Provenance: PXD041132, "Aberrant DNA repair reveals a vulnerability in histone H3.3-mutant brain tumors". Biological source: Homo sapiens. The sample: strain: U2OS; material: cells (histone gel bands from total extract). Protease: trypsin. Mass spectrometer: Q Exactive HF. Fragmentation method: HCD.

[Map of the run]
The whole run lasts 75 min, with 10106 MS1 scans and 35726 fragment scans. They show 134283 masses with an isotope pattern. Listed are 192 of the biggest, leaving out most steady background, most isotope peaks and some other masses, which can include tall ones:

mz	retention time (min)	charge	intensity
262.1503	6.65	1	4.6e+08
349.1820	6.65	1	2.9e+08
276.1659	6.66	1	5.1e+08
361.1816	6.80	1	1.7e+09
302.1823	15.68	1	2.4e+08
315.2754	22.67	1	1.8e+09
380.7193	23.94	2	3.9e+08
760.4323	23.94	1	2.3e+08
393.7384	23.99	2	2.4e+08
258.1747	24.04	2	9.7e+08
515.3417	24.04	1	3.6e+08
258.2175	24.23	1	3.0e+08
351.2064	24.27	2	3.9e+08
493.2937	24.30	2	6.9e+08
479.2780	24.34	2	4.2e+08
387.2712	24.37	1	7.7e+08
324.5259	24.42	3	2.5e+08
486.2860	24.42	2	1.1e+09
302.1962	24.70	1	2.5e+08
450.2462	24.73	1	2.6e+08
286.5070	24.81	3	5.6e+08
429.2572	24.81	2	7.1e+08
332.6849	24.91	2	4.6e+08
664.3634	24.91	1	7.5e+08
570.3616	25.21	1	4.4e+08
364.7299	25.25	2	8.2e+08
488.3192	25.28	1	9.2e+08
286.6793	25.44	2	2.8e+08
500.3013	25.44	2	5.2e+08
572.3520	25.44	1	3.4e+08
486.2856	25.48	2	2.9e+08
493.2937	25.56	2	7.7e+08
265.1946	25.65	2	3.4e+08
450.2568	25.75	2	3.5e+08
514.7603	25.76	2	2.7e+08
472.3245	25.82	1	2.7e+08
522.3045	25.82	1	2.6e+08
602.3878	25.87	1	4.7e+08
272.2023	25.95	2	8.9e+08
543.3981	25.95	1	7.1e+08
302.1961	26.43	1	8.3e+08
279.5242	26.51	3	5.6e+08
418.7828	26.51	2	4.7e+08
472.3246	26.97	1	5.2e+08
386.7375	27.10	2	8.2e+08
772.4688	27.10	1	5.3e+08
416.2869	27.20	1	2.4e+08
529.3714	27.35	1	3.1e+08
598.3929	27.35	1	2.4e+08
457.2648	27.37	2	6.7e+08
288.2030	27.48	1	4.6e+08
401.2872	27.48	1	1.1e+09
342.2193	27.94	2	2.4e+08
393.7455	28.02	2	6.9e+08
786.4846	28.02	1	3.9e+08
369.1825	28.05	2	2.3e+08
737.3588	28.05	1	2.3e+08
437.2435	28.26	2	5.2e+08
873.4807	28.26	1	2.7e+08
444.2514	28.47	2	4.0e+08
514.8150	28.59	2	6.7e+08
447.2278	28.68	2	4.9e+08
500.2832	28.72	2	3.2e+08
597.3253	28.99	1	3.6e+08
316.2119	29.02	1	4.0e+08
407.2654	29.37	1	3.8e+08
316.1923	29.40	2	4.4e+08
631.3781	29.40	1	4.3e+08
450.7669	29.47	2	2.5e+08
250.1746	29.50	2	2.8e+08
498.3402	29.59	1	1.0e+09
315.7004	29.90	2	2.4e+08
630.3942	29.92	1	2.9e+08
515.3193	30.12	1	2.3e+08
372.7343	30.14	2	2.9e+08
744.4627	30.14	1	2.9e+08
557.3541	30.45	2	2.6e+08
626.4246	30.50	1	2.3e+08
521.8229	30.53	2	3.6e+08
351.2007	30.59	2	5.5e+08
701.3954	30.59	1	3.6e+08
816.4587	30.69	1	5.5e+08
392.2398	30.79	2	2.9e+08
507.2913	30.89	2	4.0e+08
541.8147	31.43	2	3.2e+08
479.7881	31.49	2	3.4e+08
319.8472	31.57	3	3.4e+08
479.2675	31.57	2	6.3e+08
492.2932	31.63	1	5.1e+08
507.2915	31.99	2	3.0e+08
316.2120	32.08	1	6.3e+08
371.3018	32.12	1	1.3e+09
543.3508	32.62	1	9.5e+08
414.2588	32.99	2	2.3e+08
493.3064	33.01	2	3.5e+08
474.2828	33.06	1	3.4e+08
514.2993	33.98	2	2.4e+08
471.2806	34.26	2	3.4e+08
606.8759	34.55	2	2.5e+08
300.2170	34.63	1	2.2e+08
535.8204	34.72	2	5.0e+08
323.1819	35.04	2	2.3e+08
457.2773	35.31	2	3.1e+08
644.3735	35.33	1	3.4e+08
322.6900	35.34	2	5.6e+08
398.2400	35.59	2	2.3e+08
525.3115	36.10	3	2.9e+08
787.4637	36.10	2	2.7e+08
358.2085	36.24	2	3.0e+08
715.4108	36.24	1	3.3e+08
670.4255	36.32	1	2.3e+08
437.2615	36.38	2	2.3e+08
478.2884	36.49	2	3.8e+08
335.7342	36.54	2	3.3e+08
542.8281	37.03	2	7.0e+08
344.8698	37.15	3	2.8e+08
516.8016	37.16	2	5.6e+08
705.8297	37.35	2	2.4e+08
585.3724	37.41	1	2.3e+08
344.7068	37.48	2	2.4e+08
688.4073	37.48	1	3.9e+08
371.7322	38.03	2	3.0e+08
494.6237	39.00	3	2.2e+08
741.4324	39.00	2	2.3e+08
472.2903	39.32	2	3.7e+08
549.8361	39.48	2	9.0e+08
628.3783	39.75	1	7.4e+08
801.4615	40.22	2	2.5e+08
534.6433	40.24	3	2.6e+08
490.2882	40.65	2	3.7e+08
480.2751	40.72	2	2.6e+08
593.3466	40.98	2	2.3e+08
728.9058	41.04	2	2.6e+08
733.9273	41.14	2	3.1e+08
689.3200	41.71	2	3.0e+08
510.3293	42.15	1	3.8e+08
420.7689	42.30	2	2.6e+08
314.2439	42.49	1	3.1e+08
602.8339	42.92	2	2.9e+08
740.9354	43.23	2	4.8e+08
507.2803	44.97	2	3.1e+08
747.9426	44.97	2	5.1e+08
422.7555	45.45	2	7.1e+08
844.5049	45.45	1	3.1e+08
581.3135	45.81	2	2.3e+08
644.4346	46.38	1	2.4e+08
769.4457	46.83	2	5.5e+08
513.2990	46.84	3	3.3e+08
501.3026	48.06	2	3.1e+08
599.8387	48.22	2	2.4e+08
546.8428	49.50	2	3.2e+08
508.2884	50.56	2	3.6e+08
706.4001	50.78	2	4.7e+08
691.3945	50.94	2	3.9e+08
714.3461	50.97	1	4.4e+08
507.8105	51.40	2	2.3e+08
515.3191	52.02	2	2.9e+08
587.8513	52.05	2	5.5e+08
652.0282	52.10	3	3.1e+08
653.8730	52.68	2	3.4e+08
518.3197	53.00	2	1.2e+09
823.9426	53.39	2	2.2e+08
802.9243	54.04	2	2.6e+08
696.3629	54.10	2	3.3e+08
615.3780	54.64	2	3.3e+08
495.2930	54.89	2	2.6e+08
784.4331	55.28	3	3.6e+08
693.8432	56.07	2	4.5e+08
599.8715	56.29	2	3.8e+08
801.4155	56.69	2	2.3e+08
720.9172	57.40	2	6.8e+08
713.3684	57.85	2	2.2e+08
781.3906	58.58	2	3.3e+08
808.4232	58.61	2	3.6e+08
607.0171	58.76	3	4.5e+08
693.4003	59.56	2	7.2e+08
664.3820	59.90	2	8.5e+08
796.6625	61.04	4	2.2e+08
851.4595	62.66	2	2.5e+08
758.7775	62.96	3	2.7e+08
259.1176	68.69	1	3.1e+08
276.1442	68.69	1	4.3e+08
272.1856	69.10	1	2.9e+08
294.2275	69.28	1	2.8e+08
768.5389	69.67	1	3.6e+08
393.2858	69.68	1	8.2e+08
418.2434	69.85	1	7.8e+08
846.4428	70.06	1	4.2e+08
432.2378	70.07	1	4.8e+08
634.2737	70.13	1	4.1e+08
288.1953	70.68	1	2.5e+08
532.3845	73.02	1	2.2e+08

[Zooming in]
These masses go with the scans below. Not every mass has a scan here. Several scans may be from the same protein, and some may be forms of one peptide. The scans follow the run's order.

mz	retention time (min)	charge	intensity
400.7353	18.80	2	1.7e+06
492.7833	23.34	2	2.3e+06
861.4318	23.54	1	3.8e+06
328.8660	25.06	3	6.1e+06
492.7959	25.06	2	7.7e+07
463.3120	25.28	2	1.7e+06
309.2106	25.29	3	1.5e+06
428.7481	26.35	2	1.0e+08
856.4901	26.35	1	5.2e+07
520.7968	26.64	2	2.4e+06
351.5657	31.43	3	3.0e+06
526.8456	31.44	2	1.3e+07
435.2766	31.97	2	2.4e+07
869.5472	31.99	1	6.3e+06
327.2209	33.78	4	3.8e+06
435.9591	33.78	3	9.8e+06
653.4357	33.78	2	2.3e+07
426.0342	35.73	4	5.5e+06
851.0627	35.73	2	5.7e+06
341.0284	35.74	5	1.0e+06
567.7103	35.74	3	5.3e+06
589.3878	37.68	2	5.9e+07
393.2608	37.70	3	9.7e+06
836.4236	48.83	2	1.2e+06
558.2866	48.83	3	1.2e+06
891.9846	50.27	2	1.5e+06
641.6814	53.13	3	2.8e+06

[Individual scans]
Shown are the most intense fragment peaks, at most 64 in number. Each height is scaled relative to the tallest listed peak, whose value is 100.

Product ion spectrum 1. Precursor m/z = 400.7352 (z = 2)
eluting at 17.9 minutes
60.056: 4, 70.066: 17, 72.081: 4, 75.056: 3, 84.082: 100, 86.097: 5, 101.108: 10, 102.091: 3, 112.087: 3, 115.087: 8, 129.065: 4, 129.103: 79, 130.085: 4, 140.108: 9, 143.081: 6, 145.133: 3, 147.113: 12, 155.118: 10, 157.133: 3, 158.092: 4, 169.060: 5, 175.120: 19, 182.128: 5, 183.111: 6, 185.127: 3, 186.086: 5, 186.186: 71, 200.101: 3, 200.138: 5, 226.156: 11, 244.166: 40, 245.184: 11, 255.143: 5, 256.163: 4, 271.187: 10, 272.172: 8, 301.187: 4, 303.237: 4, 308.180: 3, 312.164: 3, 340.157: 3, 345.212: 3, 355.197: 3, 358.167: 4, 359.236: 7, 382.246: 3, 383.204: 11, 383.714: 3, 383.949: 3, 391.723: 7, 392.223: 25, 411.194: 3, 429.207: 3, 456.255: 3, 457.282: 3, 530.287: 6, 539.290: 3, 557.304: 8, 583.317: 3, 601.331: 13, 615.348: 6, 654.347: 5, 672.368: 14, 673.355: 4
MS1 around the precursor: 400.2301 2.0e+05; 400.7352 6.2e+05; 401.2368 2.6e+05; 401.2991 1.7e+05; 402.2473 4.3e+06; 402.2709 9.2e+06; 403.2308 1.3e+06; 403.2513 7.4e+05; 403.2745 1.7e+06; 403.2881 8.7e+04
Peak annotations:
y(1)	147.113
y(2)	244.166
y(3)	345.212
y(6)	530.287
y(7)	601.331
y(8)	672.368
b(2)	200.138
b(6)	456.255
b(7)	557.304
b(8)	654.347
y(1)-H2O	129.103
y(1)-NH3	130.085
y(2)-H2O	226.156
y(7)-H2O	583.317
b(2)-H2O	182.128
b(2)-NH3	183.111
b(7)-H2O	539.290
a(1)	101.108
precursor-H2O++	391.723
precursor-NH3++	392.223
AGG internal	186.086
AAG internal	200.101
imm. P	70.066
imm. K-NH3	84.082
Sequences that fit:
1. KAAGGATPK	confident
Protein: Histone H1.2 (H1-2, P16403)

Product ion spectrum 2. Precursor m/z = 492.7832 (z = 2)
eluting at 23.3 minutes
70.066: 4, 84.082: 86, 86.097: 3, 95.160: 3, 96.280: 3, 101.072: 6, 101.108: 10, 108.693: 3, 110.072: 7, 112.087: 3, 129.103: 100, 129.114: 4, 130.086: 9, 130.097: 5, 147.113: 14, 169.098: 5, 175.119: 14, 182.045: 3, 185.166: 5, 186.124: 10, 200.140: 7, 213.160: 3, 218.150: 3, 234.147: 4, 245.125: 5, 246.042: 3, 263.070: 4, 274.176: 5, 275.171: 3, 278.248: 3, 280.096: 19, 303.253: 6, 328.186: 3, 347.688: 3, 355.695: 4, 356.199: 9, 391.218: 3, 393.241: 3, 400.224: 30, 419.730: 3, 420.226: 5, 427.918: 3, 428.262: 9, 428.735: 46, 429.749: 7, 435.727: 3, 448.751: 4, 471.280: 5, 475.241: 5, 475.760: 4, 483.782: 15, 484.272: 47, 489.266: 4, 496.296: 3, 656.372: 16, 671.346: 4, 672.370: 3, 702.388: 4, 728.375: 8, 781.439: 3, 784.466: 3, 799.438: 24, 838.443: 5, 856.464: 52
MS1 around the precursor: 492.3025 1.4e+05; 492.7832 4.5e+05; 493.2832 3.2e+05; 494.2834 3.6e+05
Peak annotations:
y(1)	147.113
y(2)	234.147
y(5)	489.266
y(7)	702.388
y(8)	799.438
y(8)++	400.224
y(9)	856.464
y(9)++	428.735
b(2)	186.124
b(5)	496.296
b(9)	838.443
b(9)++	419.730
y(1)-H2O	129.103
y(1)-NH3	130.086
y(8)-H2O	781.439
y(8)-H2O++	391.218
y(9)-NH3++	420.226
b(2)-NH3	169.098
a(1)	101.108
precursor-H2O++	483.782
precursor-NH3++	484.272
imm. P	70.066
imm. K-NH3	84.082
imm. R-NH3	112.087
imm. R	129.114
Sequences that fit:
1. KGPGRPTGSK	confident
Protein: High mobility group protein B2 (HMGB2, P26583)

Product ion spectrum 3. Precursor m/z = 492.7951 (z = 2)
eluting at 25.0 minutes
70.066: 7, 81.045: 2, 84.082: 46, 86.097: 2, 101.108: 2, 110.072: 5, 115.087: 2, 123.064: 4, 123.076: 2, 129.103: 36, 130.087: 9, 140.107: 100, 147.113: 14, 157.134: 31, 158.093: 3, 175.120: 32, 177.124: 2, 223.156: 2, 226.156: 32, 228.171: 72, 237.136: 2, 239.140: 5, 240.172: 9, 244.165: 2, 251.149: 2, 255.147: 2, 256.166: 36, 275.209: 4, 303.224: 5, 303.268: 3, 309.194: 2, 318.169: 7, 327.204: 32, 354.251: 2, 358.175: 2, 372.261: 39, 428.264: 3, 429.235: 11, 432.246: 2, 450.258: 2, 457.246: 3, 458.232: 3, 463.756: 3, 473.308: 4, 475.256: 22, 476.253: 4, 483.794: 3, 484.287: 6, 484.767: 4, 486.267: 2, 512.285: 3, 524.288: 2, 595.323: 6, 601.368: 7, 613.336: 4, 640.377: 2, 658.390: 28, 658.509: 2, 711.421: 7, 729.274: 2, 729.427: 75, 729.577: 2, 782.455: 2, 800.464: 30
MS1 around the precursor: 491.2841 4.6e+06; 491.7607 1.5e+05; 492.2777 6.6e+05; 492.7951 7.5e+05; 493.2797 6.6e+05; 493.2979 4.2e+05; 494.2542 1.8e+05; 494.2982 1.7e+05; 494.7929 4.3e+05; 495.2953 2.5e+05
Peak annotations:
y(1)	147.113
y(2)	275.209
y(3)	372.261
y(4)	473.308
y(6)	601.368
y(7)	658.390
y(8)	729.427
y(9)	800.464
b(2)	256.166
b(3)	327.204
b(6)	512.285
b(7)	613.336
y(1)-H2O	129.103
y(1)-NH3	130.087
y(3)-H2O	354.251
y(7)-H2O	640.377
y(8)-H2O	711.421
y(9)-H2O	782.455
b(2)-NH3	239.140
b(3)-H2O	309.194
b(7)-H2O	595.323
a(1)	157.134
a(2)	228.171
precursor-H2O++	483.794
precursor-NH3++	484.287
PK internal	226.156
imm. P	70.066
imm. K-NH3	84.082
imm. K	101.108
Sequences that fit:
1. K(+56.03)AAGGATPKK	probable
Protein: Histone H1.2 (H1-2, P16403)

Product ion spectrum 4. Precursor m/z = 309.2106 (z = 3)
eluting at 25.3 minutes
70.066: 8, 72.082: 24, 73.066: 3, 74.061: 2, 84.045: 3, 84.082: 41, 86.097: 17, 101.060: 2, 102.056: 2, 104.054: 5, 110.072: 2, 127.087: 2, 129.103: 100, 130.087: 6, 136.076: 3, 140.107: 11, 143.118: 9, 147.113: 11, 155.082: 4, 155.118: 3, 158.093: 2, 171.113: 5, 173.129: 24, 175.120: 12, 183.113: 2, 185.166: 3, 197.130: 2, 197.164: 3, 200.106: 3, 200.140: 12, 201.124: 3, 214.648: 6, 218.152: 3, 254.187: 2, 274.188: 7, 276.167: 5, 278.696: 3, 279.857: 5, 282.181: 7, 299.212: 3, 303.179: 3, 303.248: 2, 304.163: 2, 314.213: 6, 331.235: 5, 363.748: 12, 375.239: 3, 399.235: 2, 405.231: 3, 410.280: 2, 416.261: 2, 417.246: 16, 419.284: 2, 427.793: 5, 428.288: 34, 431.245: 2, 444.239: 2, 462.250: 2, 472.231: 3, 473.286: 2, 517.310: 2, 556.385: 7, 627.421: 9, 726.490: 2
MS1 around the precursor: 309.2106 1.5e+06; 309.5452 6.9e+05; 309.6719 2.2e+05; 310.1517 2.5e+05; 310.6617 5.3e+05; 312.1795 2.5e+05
Peak annotations:
y(1)	147.113
y(1)++	74.061
y(2)	331.235
y(3)	428.288
y(3)++	214.648
y(4)	556.385
y(4)++	278.696
y(5)	627.421
y(5)++	314.213
y(6)	726.490
y(6)++	363.748
y(7)++	427.793
b(2)	200.140
b(3)	299.212
y(1)-H2O	129.103
y(1)-NH3	130.087
y(3)-H2O	410.280
y(7)-NH3++	419.284
b(2)-NH3	183.113
b(3)-NH3	282.181
imm. P	70.066
imm. V	72.082
imm. K-NH3	84.082
Sequences that fit:
1. AKVAKPK(+56.03)K	probable
Protein: Histone H1.2 (H1-2, P16403)

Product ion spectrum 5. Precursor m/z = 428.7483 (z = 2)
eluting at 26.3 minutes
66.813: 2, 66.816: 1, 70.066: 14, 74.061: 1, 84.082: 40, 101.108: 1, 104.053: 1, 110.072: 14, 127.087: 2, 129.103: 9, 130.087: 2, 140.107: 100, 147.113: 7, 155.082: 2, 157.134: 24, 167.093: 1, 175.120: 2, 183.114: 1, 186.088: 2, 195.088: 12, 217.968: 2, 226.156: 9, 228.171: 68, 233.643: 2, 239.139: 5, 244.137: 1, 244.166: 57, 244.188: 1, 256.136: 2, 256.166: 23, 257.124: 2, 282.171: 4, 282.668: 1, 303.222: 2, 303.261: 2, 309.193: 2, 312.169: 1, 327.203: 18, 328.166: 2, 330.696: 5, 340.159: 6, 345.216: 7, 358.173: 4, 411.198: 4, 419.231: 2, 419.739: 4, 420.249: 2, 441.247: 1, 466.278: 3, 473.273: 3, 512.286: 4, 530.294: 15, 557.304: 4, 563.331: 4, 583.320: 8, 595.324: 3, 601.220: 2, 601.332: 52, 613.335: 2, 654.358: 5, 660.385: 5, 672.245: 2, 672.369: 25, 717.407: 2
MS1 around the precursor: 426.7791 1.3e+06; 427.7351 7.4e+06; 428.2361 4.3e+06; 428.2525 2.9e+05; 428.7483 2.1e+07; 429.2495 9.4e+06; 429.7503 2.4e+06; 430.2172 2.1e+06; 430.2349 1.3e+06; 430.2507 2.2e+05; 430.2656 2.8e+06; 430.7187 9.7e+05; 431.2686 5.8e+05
Relative to scan 1, this peptide measures about 56.03 Da heavier. The peaks in common include that scan's y(1), y(2), y(3), y(6), y(7) and y(8). Moved by the same mass: scan 1's b(2) to 256.166, b(6) to 512.286, b(7) to 613.335.
Peak annotations:
y(1)	147.113
y(2)	244.166
y(3)	345.216
y(5)	473.273
y(6)	530.294
y(7)	601.332
y(8)	672.369
b(2)	256.166
b(3)	327.203
b(5)	441.247
b(6)	512.286
b(7)	613.335
y(1)-H2O	129.103
y(1)-NH3	130.087
y(2)-H2O	226.156
y(7)-H2O	583.320
y(8)-H2O	654.358
b(2)-NH3	239.139
b(3)-H2O	309.193
b(7)-H2O	595.324
a(1)	157.134
a(2)	228.171
precursor-H2O++	419.739
AGG internal	186.088
AAGG internal	257.124
imm. P	70.066
imm. T	74.061
imm. K-NH3	84.082
imm. K	101.108
Sequences that fit:
1. K(+56.03)AAGGATPK	probable
2. (+56.03)-KAAGGATPK	unlikely
Localization is not certain.
Protein: Histone H1.2 (H1-2, P16403)

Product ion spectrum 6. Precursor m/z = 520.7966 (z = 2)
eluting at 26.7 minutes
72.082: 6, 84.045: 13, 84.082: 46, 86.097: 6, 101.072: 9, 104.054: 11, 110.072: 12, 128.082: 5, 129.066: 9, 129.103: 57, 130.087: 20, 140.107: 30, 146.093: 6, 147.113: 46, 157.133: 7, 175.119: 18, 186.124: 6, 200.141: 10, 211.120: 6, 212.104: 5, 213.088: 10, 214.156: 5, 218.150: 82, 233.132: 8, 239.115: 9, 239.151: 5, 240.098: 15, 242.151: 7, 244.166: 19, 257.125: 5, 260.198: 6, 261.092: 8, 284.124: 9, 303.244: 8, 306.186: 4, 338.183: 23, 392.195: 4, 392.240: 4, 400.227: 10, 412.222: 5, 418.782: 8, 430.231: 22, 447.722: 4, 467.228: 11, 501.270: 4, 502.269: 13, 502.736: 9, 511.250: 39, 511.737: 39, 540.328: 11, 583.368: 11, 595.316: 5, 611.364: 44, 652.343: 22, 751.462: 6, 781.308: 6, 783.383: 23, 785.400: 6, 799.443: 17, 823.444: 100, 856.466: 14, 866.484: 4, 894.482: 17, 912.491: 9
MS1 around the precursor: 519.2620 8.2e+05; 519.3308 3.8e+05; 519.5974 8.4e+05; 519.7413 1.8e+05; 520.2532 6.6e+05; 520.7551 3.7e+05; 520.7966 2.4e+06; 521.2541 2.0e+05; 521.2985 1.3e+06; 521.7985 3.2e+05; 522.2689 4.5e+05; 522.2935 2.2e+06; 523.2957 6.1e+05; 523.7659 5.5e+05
Peak annotations:
y(1)	147.113
y(8)	799.443
y(8)++	400.227
y(9)	856.466
b(2)	242.151
b(9)	894.482
y(1)-H2O	129.103
y(1)-NH3	130.087
a(1)	157.133
a(2)	214.156
a(9)	866.484
imm. K-NH3	84.082
Sequences that fit:
1. K(+56.03)GPGRPTGSK	possible
Protein: High mobility group protein B2 (HMGB2, P26583), if the peptide is right

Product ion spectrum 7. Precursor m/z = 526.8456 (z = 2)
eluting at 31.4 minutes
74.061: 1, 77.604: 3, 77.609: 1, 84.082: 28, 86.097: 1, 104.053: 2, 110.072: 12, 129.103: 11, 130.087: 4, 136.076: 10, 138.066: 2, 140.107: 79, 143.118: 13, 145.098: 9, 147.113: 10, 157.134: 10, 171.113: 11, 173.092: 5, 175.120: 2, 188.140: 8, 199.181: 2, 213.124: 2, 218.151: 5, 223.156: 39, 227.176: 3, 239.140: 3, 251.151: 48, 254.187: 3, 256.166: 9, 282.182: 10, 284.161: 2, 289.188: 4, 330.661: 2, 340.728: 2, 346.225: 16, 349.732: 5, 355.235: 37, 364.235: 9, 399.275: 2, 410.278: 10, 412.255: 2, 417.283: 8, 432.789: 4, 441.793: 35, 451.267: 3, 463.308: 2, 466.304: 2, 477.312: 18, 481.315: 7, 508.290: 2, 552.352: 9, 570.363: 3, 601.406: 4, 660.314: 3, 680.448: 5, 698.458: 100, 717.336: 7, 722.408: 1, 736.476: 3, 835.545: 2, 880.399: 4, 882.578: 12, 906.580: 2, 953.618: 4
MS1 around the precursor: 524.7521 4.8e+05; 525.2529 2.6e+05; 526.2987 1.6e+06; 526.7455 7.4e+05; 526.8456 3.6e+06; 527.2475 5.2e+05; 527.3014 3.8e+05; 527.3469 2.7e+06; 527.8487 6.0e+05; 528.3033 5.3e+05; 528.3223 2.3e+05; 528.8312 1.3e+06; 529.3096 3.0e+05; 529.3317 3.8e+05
Peak annotations:
y(1)	147.113
y(2)	218.151
y(3)	289.188
y(4)	417.283
y(5)	601.406
y(6)	698.458
y(6)++	349.732
y(7)	882.578
y(7)++	441.793
y(8)	953.618
y(8)++	477.312
b(2)	171.113
b(3)	355.235
b(7)	835.545
b(8)	906.580
y(1)-H2O	129.103
y(1)-NH3	130.087
y(4)-H2O	399.275
a(2)	143.118
K(+56.03)P-CO internal	254.187
AK(+56.03) internal	256.166
K(+56.03)P internal	282.182
PK(+56.03)K internal	410.278
K(+56.03)PK(+56.03) internal	466.304
PK(+56.03)KA internal	481.315
PK(+56.03)KAA internal	552.352
imm. K-NH3	84.082
Sequences that fit:
1. VAK(+56.03)PK(+56.03)KAAK	probable
Protein: Histone H1.2 (H1-2, P16403)

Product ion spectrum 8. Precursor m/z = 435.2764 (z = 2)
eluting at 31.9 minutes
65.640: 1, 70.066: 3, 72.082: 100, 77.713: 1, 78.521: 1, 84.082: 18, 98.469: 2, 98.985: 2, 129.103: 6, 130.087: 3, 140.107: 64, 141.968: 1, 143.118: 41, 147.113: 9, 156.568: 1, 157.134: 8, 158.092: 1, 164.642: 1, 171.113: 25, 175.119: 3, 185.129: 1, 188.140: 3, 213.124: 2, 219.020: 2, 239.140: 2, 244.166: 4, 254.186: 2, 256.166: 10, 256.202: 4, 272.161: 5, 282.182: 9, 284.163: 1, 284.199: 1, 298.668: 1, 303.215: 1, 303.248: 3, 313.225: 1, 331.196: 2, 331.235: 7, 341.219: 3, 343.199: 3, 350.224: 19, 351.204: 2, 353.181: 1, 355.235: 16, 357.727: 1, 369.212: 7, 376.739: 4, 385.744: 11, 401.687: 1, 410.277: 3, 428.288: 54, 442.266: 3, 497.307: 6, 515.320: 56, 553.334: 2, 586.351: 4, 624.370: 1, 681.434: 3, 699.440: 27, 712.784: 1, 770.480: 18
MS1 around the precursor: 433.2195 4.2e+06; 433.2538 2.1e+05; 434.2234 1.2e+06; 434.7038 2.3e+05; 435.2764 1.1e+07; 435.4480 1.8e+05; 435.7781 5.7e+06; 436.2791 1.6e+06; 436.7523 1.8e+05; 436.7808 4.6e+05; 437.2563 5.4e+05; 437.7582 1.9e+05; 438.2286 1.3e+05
Peak annotations:
y(1)	147.113
y(2)	331.235
y(3)	428.288
y(4)	515.320
y(5)	699.440
y(5)++	350.224
y(6)	770.480
y(6)++	385.744
b(2)	171.113
b(3)	355.235
b(4)	442.266
y(1)-H2O	129.103
y(1)-NH3	130.087
y(2)-H2O	313.225
y(3)-H2O	410.277
y(4)-H2O	497.307
y(5)-H2O	681.434
y(5)-H2O++	341.219
y(6)-H2O++	376.739
b(4)-NH3++	213.124
a(2)	143.118
K(+56.03)S-CO internal	244.166
PK(+56.03)-CO internal	254.186
AK(+56.03) internal	256.166
K(+56.03)S internal	272.161
PK(+56.03) internal	282.182
AK(+56.03)S internal	343.199
K(+56.03)SP-H2O internal	351.204
K(+56.03)SP internal	369.212
K(+56.03)SPK(+56.03) internal	553.334
imm. P	70.066
imm. V	72.082
imm. K-NH3	84.082
Sequences that fit:
1. VAK(+56.03)SPK(+56.03)K	probable
Protein: Histone H1.2 (H1-2, P16403) (or a close relative)

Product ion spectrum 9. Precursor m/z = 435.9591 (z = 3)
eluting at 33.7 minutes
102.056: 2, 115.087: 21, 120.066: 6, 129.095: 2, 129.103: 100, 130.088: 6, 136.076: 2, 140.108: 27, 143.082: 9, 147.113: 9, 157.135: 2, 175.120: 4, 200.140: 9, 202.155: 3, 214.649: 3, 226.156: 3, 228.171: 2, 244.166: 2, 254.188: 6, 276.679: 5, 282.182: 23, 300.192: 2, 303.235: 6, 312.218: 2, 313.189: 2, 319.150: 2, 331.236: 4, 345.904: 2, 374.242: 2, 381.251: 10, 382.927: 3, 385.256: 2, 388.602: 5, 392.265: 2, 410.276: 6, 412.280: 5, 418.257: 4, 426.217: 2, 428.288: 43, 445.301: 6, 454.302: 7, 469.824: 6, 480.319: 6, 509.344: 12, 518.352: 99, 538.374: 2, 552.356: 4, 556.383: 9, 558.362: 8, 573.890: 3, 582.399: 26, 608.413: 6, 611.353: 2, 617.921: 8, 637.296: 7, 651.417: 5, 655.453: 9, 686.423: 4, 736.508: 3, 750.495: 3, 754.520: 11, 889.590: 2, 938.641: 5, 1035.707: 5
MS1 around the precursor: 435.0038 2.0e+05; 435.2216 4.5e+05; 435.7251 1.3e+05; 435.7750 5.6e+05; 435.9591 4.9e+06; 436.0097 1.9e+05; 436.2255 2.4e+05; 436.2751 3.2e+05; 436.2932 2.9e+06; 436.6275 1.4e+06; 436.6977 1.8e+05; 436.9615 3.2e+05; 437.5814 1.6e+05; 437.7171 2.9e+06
Peak annotations:
y(1)	147.113
y(2)	331.236
y(3)	428.288
y(3)++	214.649
y(4)	556.383
y(5)	655.453
y(6)	754.520
y(7)	938.641
y(7)++	469.824
y(8)	1035.707
y(8)++	518.352
y(8)+++	345.904
y(9)++	582.399
y(9)+++	388.602
y(10)++	617.921
y(10)+++	412.280
b(2)	143.082
b(5)	552.356
b(5)++	276.679
b(6)	651.417
b(7)	750.495
y(1)-H2O	129.103
y(1)-NH3	130.088
y(3)-H2O	410.276
y(4)-H2O	538.374
y(9)-NH3++	573.890
a(2)	115.087
AK internal	200.140
KP internal	226.156
VK internal	228.171
PK(+56.03)-CO internal	254.188
PK(+56.03) internal	282.182
PK(+56.03)V internal	381.251
PK(+56.03)VV internal	480.319
KPK(+56.03)V internal	509.344
PK(+56.03)VVK internal	608.413
Sequences that fit:
1. AAKPK(+56.03)VVKPK(+56.03)K	probable
Protein: Histone H1.2 (H1-2, P16403)

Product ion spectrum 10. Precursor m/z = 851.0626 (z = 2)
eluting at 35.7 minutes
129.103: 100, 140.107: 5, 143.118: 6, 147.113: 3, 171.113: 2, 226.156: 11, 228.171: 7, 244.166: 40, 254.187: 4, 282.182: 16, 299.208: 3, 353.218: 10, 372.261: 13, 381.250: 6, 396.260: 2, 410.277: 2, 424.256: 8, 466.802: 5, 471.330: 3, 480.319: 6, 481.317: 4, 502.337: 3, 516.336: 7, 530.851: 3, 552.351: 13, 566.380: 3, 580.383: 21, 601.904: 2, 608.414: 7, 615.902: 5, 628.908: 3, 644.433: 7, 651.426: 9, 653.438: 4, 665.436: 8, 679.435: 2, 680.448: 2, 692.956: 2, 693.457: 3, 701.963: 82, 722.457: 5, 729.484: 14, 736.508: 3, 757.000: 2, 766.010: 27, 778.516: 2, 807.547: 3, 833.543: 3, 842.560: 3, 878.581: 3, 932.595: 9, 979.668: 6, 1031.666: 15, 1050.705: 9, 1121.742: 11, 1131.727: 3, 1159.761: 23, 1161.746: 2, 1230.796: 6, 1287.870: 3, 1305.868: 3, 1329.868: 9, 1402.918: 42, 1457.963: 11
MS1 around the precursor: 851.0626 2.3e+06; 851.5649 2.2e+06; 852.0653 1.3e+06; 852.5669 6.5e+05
Peak annotations:
y(1)	147.113
y(2)	244.166
y(3)	372.261
y(4)	471.330
y(8)	979.668
y(9)	1050.705
y(10)	1121.742
y(11)	1305.868
y(11)++	653.438
y(12)	1402.918
y(12)++	701.963
y(13)++	766.010
b(2)	171.113
b(3)	299.208
b(4)	396.260
b(5)	580.383
b(6)	651.426
b(7)	722.457
b(10)	1131.727
b(11)	1230.796
b(11)++	615.902
b(12)	1329.868
b(12)++	665.436
b(13)	1457.963
b(13)++	729.484
y(1)-H2O	129.103
y(2)-H2O	226.156
b(3)-NH3	282.182
b(7)-NH3++	353.218
a(2)	143.118
VK internal	228.171
PK(+56.03)V internal	381.250
KPK(+56.03) internal	410.277
PK(+56.03)AA internal	424.256
PK(+56.03)VV internal	480.319
KPK(+56.03)A internal	481.317
PK(+56.03)AAK internal	552.351
PK(+56.03)VVK internal	608.414
Sequences that fit:
1. AVKPK(+56.03)AAKPK(+56.03)VVKPK	likely
2. AVKPK(+56.03)AAK(+56.03)PKVVKPK	unlikely
Localization is not certain.
Protein: Histone H1.2 (H1-2, P16403)

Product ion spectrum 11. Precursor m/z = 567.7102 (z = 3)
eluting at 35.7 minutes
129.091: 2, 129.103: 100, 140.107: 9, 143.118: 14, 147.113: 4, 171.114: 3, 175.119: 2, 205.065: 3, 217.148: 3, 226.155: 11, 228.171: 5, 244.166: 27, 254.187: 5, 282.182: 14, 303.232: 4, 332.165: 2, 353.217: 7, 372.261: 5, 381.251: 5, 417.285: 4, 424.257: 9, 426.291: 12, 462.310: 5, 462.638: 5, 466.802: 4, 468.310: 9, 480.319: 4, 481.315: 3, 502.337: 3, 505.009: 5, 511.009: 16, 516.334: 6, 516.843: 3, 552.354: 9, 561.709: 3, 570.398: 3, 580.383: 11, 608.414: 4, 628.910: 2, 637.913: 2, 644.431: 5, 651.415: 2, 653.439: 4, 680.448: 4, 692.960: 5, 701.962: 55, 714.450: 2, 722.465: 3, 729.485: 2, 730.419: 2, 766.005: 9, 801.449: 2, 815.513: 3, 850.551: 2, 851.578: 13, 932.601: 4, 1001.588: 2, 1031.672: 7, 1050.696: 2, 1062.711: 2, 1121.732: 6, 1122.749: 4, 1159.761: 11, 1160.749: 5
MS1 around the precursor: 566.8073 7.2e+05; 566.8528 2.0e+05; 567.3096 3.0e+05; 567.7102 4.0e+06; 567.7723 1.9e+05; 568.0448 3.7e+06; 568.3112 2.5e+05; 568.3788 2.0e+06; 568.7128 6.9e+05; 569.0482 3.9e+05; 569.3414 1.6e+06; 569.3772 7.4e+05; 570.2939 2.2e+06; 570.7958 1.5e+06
Peak annotations:
y(1)	147.113
y(2)	244.166
y(3)	372.261
y(5)	570.398
y(7)	851.578
y(7)++	426.291
y(9)	1050.696
y(10)	1121.732
y(11)++	653.439
y(12)++	701.962
y(12)+++	468.310
y(13)++	766.005
y(13)+++	511.009
b(2)	171.114
b(5)	580.383
b(6)	651.415
b(7)	722.465
b(8)	850.551
b(13)++	729.485
y(1)-H2O	129.103
y(2)-H2O	226.155
b(3)-NH3	282.182
b(7)-NH3++	353.217
a(2)	143.118
precursor-H2O+++	561.709
PK(+56.03)V internal	381.251
PK(+56.03)AA internal	424.257
PK(+56.03)VV internal	480.319
KPK(+56.03)A internal	481.315
PK(+56.03)AAK internal	552.354
PK(+56.03)VVK internal	608.414
Sequences that fit:
1. AVKPK(+56.03)AAKPK(+56.03)VVKPK	probable
Protein: Histone H1.2 (H1-2, P16403)

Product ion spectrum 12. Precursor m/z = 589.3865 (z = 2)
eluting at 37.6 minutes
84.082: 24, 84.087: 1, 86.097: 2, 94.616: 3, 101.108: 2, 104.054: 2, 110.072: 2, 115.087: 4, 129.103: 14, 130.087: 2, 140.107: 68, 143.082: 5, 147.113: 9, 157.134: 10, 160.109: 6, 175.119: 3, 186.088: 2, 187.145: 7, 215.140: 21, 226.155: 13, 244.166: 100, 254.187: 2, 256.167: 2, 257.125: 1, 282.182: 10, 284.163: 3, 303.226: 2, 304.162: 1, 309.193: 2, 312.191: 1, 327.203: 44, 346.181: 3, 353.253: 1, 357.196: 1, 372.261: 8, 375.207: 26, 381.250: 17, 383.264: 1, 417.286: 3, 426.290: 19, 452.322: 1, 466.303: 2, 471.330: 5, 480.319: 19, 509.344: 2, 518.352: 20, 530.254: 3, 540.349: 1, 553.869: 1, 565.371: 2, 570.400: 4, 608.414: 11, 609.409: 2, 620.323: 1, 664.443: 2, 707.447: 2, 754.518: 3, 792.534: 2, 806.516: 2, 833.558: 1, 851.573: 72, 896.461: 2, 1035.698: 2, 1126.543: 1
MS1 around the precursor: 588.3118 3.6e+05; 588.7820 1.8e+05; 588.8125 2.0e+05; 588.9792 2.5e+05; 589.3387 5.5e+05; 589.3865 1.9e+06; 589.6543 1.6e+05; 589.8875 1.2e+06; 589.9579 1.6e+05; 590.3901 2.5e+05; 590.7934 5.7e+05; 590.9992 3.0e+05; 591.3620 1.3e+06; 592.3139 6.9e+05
Against scan 9, the neutral mass is about 128.10 Da lighter. Shared peaks include scan 9's b(2) and y(1). Shifted by that mass, divided by the ion's charge: that scan's y(9)++ to 518.352 (y(8)++ here), y(10)++ to 553.869 (y(9)++ here).
Peak annotations:
y(1)	147.113
y(2)	244.166
y(3)	372.261
y(4)	471.330
y(5)	570.400
y(6)	754.518
y(7)	851.573
y(7)++	426.290
y(8)	1035.698
y(8)++	518.352
y(9)++	553.869
b(2)	143.082
b(3)	327.203
b(6)	707.447
b(7)	806.516
y(1)-H2O	129.103
y(1)-NH3	130.087
y(2)-H2O	226.155
b(3)-H2O	309.193
a(2)	115.087
K(+56.03)P-CO internal	254.187
AK(+56.03) internal	256.167
K(+56.03)P internal	282.182
PK(+56.03)V internal	381.250
K(+56.03)VV internal	383.264
K(+56.03)PK(+56.03) internal	466.303
PK(+56.03)VV internal	480.319
K(+56.03)PK(+56.03)V internal	565.371
PK(+56.03)VVK internal	608.414
imm. K-NH3	84.082
imm. K	101.108
Sequences that fit:
1. AAK(+56.03)PK(+56.03)VVKPK	probable
Protein: Histone H1.2 (H1-2, P16403)

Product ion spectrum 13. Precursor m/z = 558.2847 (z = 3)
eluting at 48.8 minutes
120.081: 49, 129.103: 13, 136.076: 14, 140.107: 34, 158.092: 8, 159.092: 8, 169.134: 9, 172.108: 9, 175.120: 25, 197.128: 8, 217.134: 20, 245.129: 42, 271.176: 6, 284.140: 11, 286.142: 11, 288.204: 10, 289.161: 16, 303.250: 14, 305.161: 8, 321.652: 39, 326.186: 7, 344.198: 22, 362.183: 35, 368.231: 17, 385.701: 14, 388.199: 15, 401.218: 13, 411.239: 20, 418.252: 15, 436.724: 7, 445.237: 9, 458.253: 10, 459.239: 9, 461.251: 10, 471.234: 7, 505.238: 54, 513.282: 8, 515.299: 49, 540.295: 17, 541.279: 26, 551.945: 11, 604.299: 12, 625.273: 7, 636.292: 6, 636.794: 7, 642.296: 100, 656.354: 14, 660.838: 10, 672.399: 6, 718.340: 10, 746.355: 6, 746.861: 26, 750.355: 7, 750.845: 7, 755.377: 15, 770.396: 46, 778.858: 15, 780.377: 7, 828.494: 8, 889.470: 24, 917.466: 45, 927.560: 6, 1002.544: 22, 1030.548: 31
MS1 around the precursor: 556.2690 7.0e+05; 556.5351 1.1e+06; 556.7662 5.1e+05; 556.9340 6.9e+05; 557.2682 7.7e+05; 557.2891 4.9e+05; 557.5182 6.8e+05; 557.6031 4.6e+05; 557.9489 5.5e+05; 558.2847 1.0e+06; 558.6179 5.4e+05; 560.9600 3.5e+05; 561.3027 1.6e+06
Peak annotations:
y(1)	175.120
y(2)	289.161
y(4)	505.238
y(5)	642.296
y(5)++	321.652
y(6)	755.377
b(4)	656.354
b(5)	770.396
b(5)++	385.701
b(6)	917.466
b(6)++	459.239
b(7)	1030.548
y(1)-NH3	158.092
y(5)-NH3	625.273
a(6)	889.470
precursor-H2O+++	551.945
imm. F	120.081
imm. W	159.092
Sequences that fit:
1. K(+56.03)RWENFIHSENR isolated at M+1	likely
Protein: Casein kinase II subunit alpha' (CSNK2A2, P19784), if the peptide is right

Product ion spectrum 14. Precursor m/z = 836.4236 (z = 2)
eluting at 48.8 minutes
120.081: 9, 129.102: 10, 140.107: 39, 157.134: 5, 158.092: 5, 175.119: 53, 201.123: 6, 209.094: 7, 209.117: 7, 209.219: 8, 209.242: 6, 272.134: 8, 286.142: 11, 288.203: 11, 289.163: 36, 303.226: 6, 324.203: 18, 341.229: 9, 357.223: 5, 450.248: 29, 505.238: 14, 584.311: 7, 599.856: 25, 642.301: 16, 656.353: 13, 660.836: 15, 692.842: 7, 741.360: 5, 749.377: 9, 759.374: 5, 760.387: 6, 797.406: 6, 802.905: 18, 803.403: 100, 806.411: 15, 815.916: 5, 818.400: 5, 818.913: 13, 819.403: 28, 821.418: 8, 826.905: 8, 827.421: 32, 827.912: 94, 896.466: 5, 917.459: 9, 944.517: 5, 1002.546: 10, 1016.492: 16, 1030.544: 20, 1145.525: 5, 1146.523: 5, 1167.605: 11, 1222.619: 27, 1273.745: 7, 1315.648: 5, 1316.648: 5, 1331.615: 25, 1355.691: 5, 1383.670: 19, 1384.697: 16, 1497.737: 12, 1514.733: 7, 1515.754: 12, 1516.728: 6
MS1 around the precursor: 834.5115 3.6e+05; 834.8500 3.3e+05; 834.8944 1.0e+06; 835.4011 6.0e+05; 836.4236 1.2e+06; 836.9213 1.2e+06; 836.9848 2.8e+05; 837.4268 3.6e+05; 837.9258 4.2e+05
Peak annotations:
y(1)	175.119
y(2)	289.163
y(4)	505.238
y(5)	642.301
y(8)	1016.492
y(9)	1145.525
y(10)	1331.615
b(2)	341.229
b(4)	656.353
b(6)	917.459
b(7)	1030.544
b(8)	1167.605
b(8)++	584.311
b(10)	1383.670
b(11)	1497.737
b(11)++	749.377
y(1)-NH3	158.092
y(2)-NH3	272.134
b(2)-NH3	324.203
a(1)	157.134
a(10)	1355.691
precursor-H2O++	827.421
precursor-NH3++	827.912
imm. F	120.081
y(9) iso1	1146.523
Sequences that fit:
1. K(+56.03)RWENFIHSENR	likely
2. (+56.03)-KRWENFIHSENR	unlikely
Localization is not certain.
Protein: Casein kinase II subunit alpha' (CSNK2A2, P19784)

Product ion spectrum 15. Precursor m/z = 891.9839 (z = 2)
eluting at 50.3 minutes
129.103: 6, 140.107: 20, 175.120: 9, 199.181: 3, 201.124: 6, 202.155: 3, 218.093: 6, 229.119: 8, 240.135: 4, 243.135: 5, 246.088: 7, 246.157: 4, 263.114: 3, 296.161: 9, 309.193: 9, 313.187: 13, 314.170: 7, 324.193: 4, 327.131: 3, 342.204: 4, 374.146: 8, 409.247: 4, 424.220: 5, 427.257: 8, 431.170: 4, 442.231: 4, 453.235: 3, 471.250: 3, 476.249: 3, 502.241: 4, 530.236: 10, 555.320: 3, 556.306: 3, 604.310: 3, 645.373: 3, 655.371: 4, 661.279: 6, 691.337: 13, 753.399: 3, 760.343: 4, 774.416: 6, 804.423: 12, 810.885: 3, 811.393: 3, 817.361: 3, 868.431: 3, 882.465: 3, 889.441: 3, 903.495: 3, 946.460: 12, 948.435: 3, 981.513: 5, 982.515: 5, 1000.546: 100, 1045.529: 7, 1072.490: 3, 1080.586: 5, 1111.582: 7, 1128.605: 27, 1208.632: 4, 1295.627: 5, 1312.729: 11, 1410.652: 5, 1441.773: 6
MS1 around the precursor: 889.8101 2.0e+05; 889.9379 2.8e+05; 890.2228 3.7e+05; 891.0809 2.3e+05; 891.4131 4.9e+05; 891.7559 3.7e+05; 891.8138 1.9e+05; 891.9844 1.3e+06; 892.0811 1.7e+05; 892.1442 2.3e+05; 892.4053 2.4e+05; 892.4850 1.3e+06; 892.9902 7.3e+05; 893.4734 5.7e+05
Peak annotations:
y(1)	175.120
y(2)	246.157
y(4)	476.249
y(5)	604.310
y(6)	691.337
y(7)	804.423
y(8)	903.495
y(9)	1000.546
y(10)	1128.605
y(11)	1312.729
y(12)	1441.773
b(2)	229.119
b(3)	342.204
b(4)	471.250
b(5)	655.371
y(10)-NH3	1111.582
b(3)-H2O	324.193
b(4)-H2O	453.235
a(2)	201.124
LE internal	243.135
EK(+56.03)-H2O internal	296.161
K(+56.03)Q internal	313.187
EK(+56.03) internal	314.170
LEK(+56.03)-H2O internal	409.247
EK(+56.03)Q-H2O internal	424.220
LEK(+56.03) internal	427.257
EK(+56.03)Q internal	442.231
LEK(+56.03)Q internal	555.320
Sequences that fit:
1. EVLEK(+56.03)QPVLSQTEAR	probable
Protein: Proteasome subunit beta type-4 (PSMB4, P28070)

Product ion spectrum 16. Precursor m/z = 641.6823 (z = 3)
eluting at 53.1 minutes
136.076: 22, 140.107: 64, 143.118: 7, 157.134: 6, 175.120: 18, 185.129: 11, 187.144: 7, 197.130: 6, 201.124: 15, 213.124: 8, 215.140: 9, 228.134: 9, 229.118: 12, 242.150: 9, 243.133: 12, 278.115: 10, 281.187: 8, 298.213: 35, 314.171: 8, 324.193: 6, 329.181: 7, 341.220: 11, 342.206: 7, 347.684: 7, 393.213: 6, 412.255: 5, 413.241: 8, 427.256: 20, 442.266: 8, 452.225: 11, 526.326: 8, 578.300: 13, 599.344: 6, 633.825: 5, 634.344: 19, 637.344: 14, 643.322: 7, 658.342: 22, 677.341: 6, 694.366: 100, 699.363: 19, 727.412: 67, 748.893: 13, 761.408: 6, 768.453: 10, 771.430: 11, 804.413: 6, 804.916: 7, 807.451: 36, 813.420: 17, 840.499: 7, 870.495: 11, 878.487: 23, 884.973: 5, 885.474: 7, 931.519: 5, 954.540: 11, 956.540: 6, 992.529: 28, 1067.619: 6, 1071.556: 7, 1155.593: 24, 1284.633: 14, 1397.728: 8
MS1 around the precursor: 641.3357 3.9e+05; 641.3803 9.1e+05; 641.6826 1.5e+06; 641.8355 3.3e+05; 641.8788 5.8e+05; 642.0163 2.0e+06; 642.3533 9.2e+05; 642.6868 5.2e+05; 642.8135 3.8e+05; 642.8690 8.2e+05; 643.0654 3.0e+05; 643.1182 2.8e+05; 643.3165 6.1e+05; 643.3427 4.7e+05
Peak annotations:
y(1)	175.120
y(3)	452.225
y(5)	637.344
y(6)	694.366
y(6)++	347.684
y(7)	807.451
y(8)	878.487
y(9)	992.529
y(10)	1155.593
y(10)++	578.300
y(11)	1284.633
y(12)	1397.728
y(12)++	699.363
y(13)++	748.893
y(14)++	813.420
b(2)	298.213
b(3)	427.256
b(4)	526.326
b(6)	768.453
b(7)	931.519
y(6)-NH3	677.341
y(14)-H2O++	804.413
b(2)-NH3	281.187
b(13)-H2O++	727.412
AI-CO internal	157.134
AI internal	185.129
EV-CO internal	201.124
LE-CO internal	215.140
IGG internal	228.134
EV internal	229.118
AIG internal	242.150
LE internal	243.133
YN internal	278.115
K(+56.03)E internal	314.171
EVL-H2O internal	324.193
EVL internal	342.206
K(+56.03)EV internal	413.241
imm. Y	136.076
y(14)-H2O++ iso1	804.916
Sequences that fit:
1. LK(+56.03)EVLEYNAIGGKYNR	probable
Protein: Farnesyl pyrophosphate synthase (FDPS, P14324)

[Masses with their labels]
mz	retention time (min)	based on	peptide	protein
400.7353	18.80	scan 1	KAAGGATPK	H1-2
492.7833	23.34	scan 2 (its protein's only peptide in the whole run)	KGPGRPTGSK	HMGB2 (rests on one peptide)
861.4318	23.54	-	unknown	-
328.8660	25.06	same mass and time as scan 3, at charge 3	K(+56.03)AAGGATPKK	H1-2
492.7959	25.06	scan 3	K(+56.03)AAGGATPKK	H1-2
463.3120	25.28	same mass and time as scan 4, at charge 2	AKVAKPK(+56.03)K	H1-2
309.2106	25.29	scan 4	AKVAKPK(+56.03)K	H1-2
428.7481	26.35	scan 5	K(+56.03)AAGGATPK (site uncertain)	H1-2
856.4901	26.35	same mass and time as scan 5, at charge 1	K(+56.03)AAGGATPK (site uncertain)	H1-2
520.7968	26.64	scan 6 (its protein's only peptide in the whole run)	K(+56.03)GPGRPTGSK (only a guess)	HMGB2, if the peptide is right (rests on one peptide)
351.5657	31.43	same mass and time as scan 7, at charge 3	VAK(+56.03)PK(+56.03)KAAK	H1-2
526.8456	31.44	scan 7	VAK(+56.03)PK(+56.03)KAAK	H1-2
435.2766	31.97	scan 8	VAK(+56.03)SPK(+56.03)K	H1-2 (or a close relative)
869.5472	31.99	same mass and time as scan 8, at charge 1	VAK(+56.03)SPK(+56.03)K	H1-2 (or a close relative)
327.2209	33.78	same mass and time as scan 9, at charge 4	AAKPK(+56.03)VVKPK(+56.03)K	H1-2
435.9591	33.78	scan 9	AAKPK(+56.03)VVKPK(+56.03)K	H1-2
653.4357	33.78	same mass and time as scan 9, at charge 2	AAKPK(+56.03)VVKPK(+56.03)K	H1-2
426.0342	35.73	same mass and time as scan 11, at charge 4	AVKPK(+56.03)AAKPK(+56.03)VVKPK	H1-2
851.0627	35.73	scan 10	AVKPK(+56.03)AAKPK(+56.03)VVKPK (site uncertain)	H1-2
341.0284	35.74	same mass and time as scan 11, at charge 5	AVKPK(+56.03)AAKPK(+56.03)VVKPK	H1-2
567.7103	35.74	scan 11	AVKPK(+56.03)AAKPK(+56.03)VVKPK	H1-2
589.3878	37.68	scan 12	AAK(+56.03)PK(+56.03)VVKPK	H1-2
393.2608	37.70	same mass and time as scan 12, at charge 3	AAK(+56.03)PK(+56.03)VVKPK	H1-2
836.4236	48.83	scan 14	K(+56.03)RWENFIHSENR (site uncertain)	CSNK2A2
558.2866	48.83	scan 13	K(+56.03)RWENFIHSENR isolated at M+1 (uncertain)	CSNK2A2, if the peptide is right
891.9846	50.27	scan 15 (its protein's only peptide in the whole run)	EVLEK(+56.03)QPVLSQTEAR	PSMB4 (rests on one peptide)
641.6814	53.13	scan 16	LK(+56.03)EVLEYNAIGGKYNR	FDPS

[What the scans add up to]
- Scans 1, 3, 4, 5, 7, 8, 9, 10, 11 and 12: 8 peptides of Histone H1.2 (H1-2, P16403). These scans cover residues 140-149, 170-187 and 192-207 of its 213 residues. 1 of the peptides could also come from a close relative.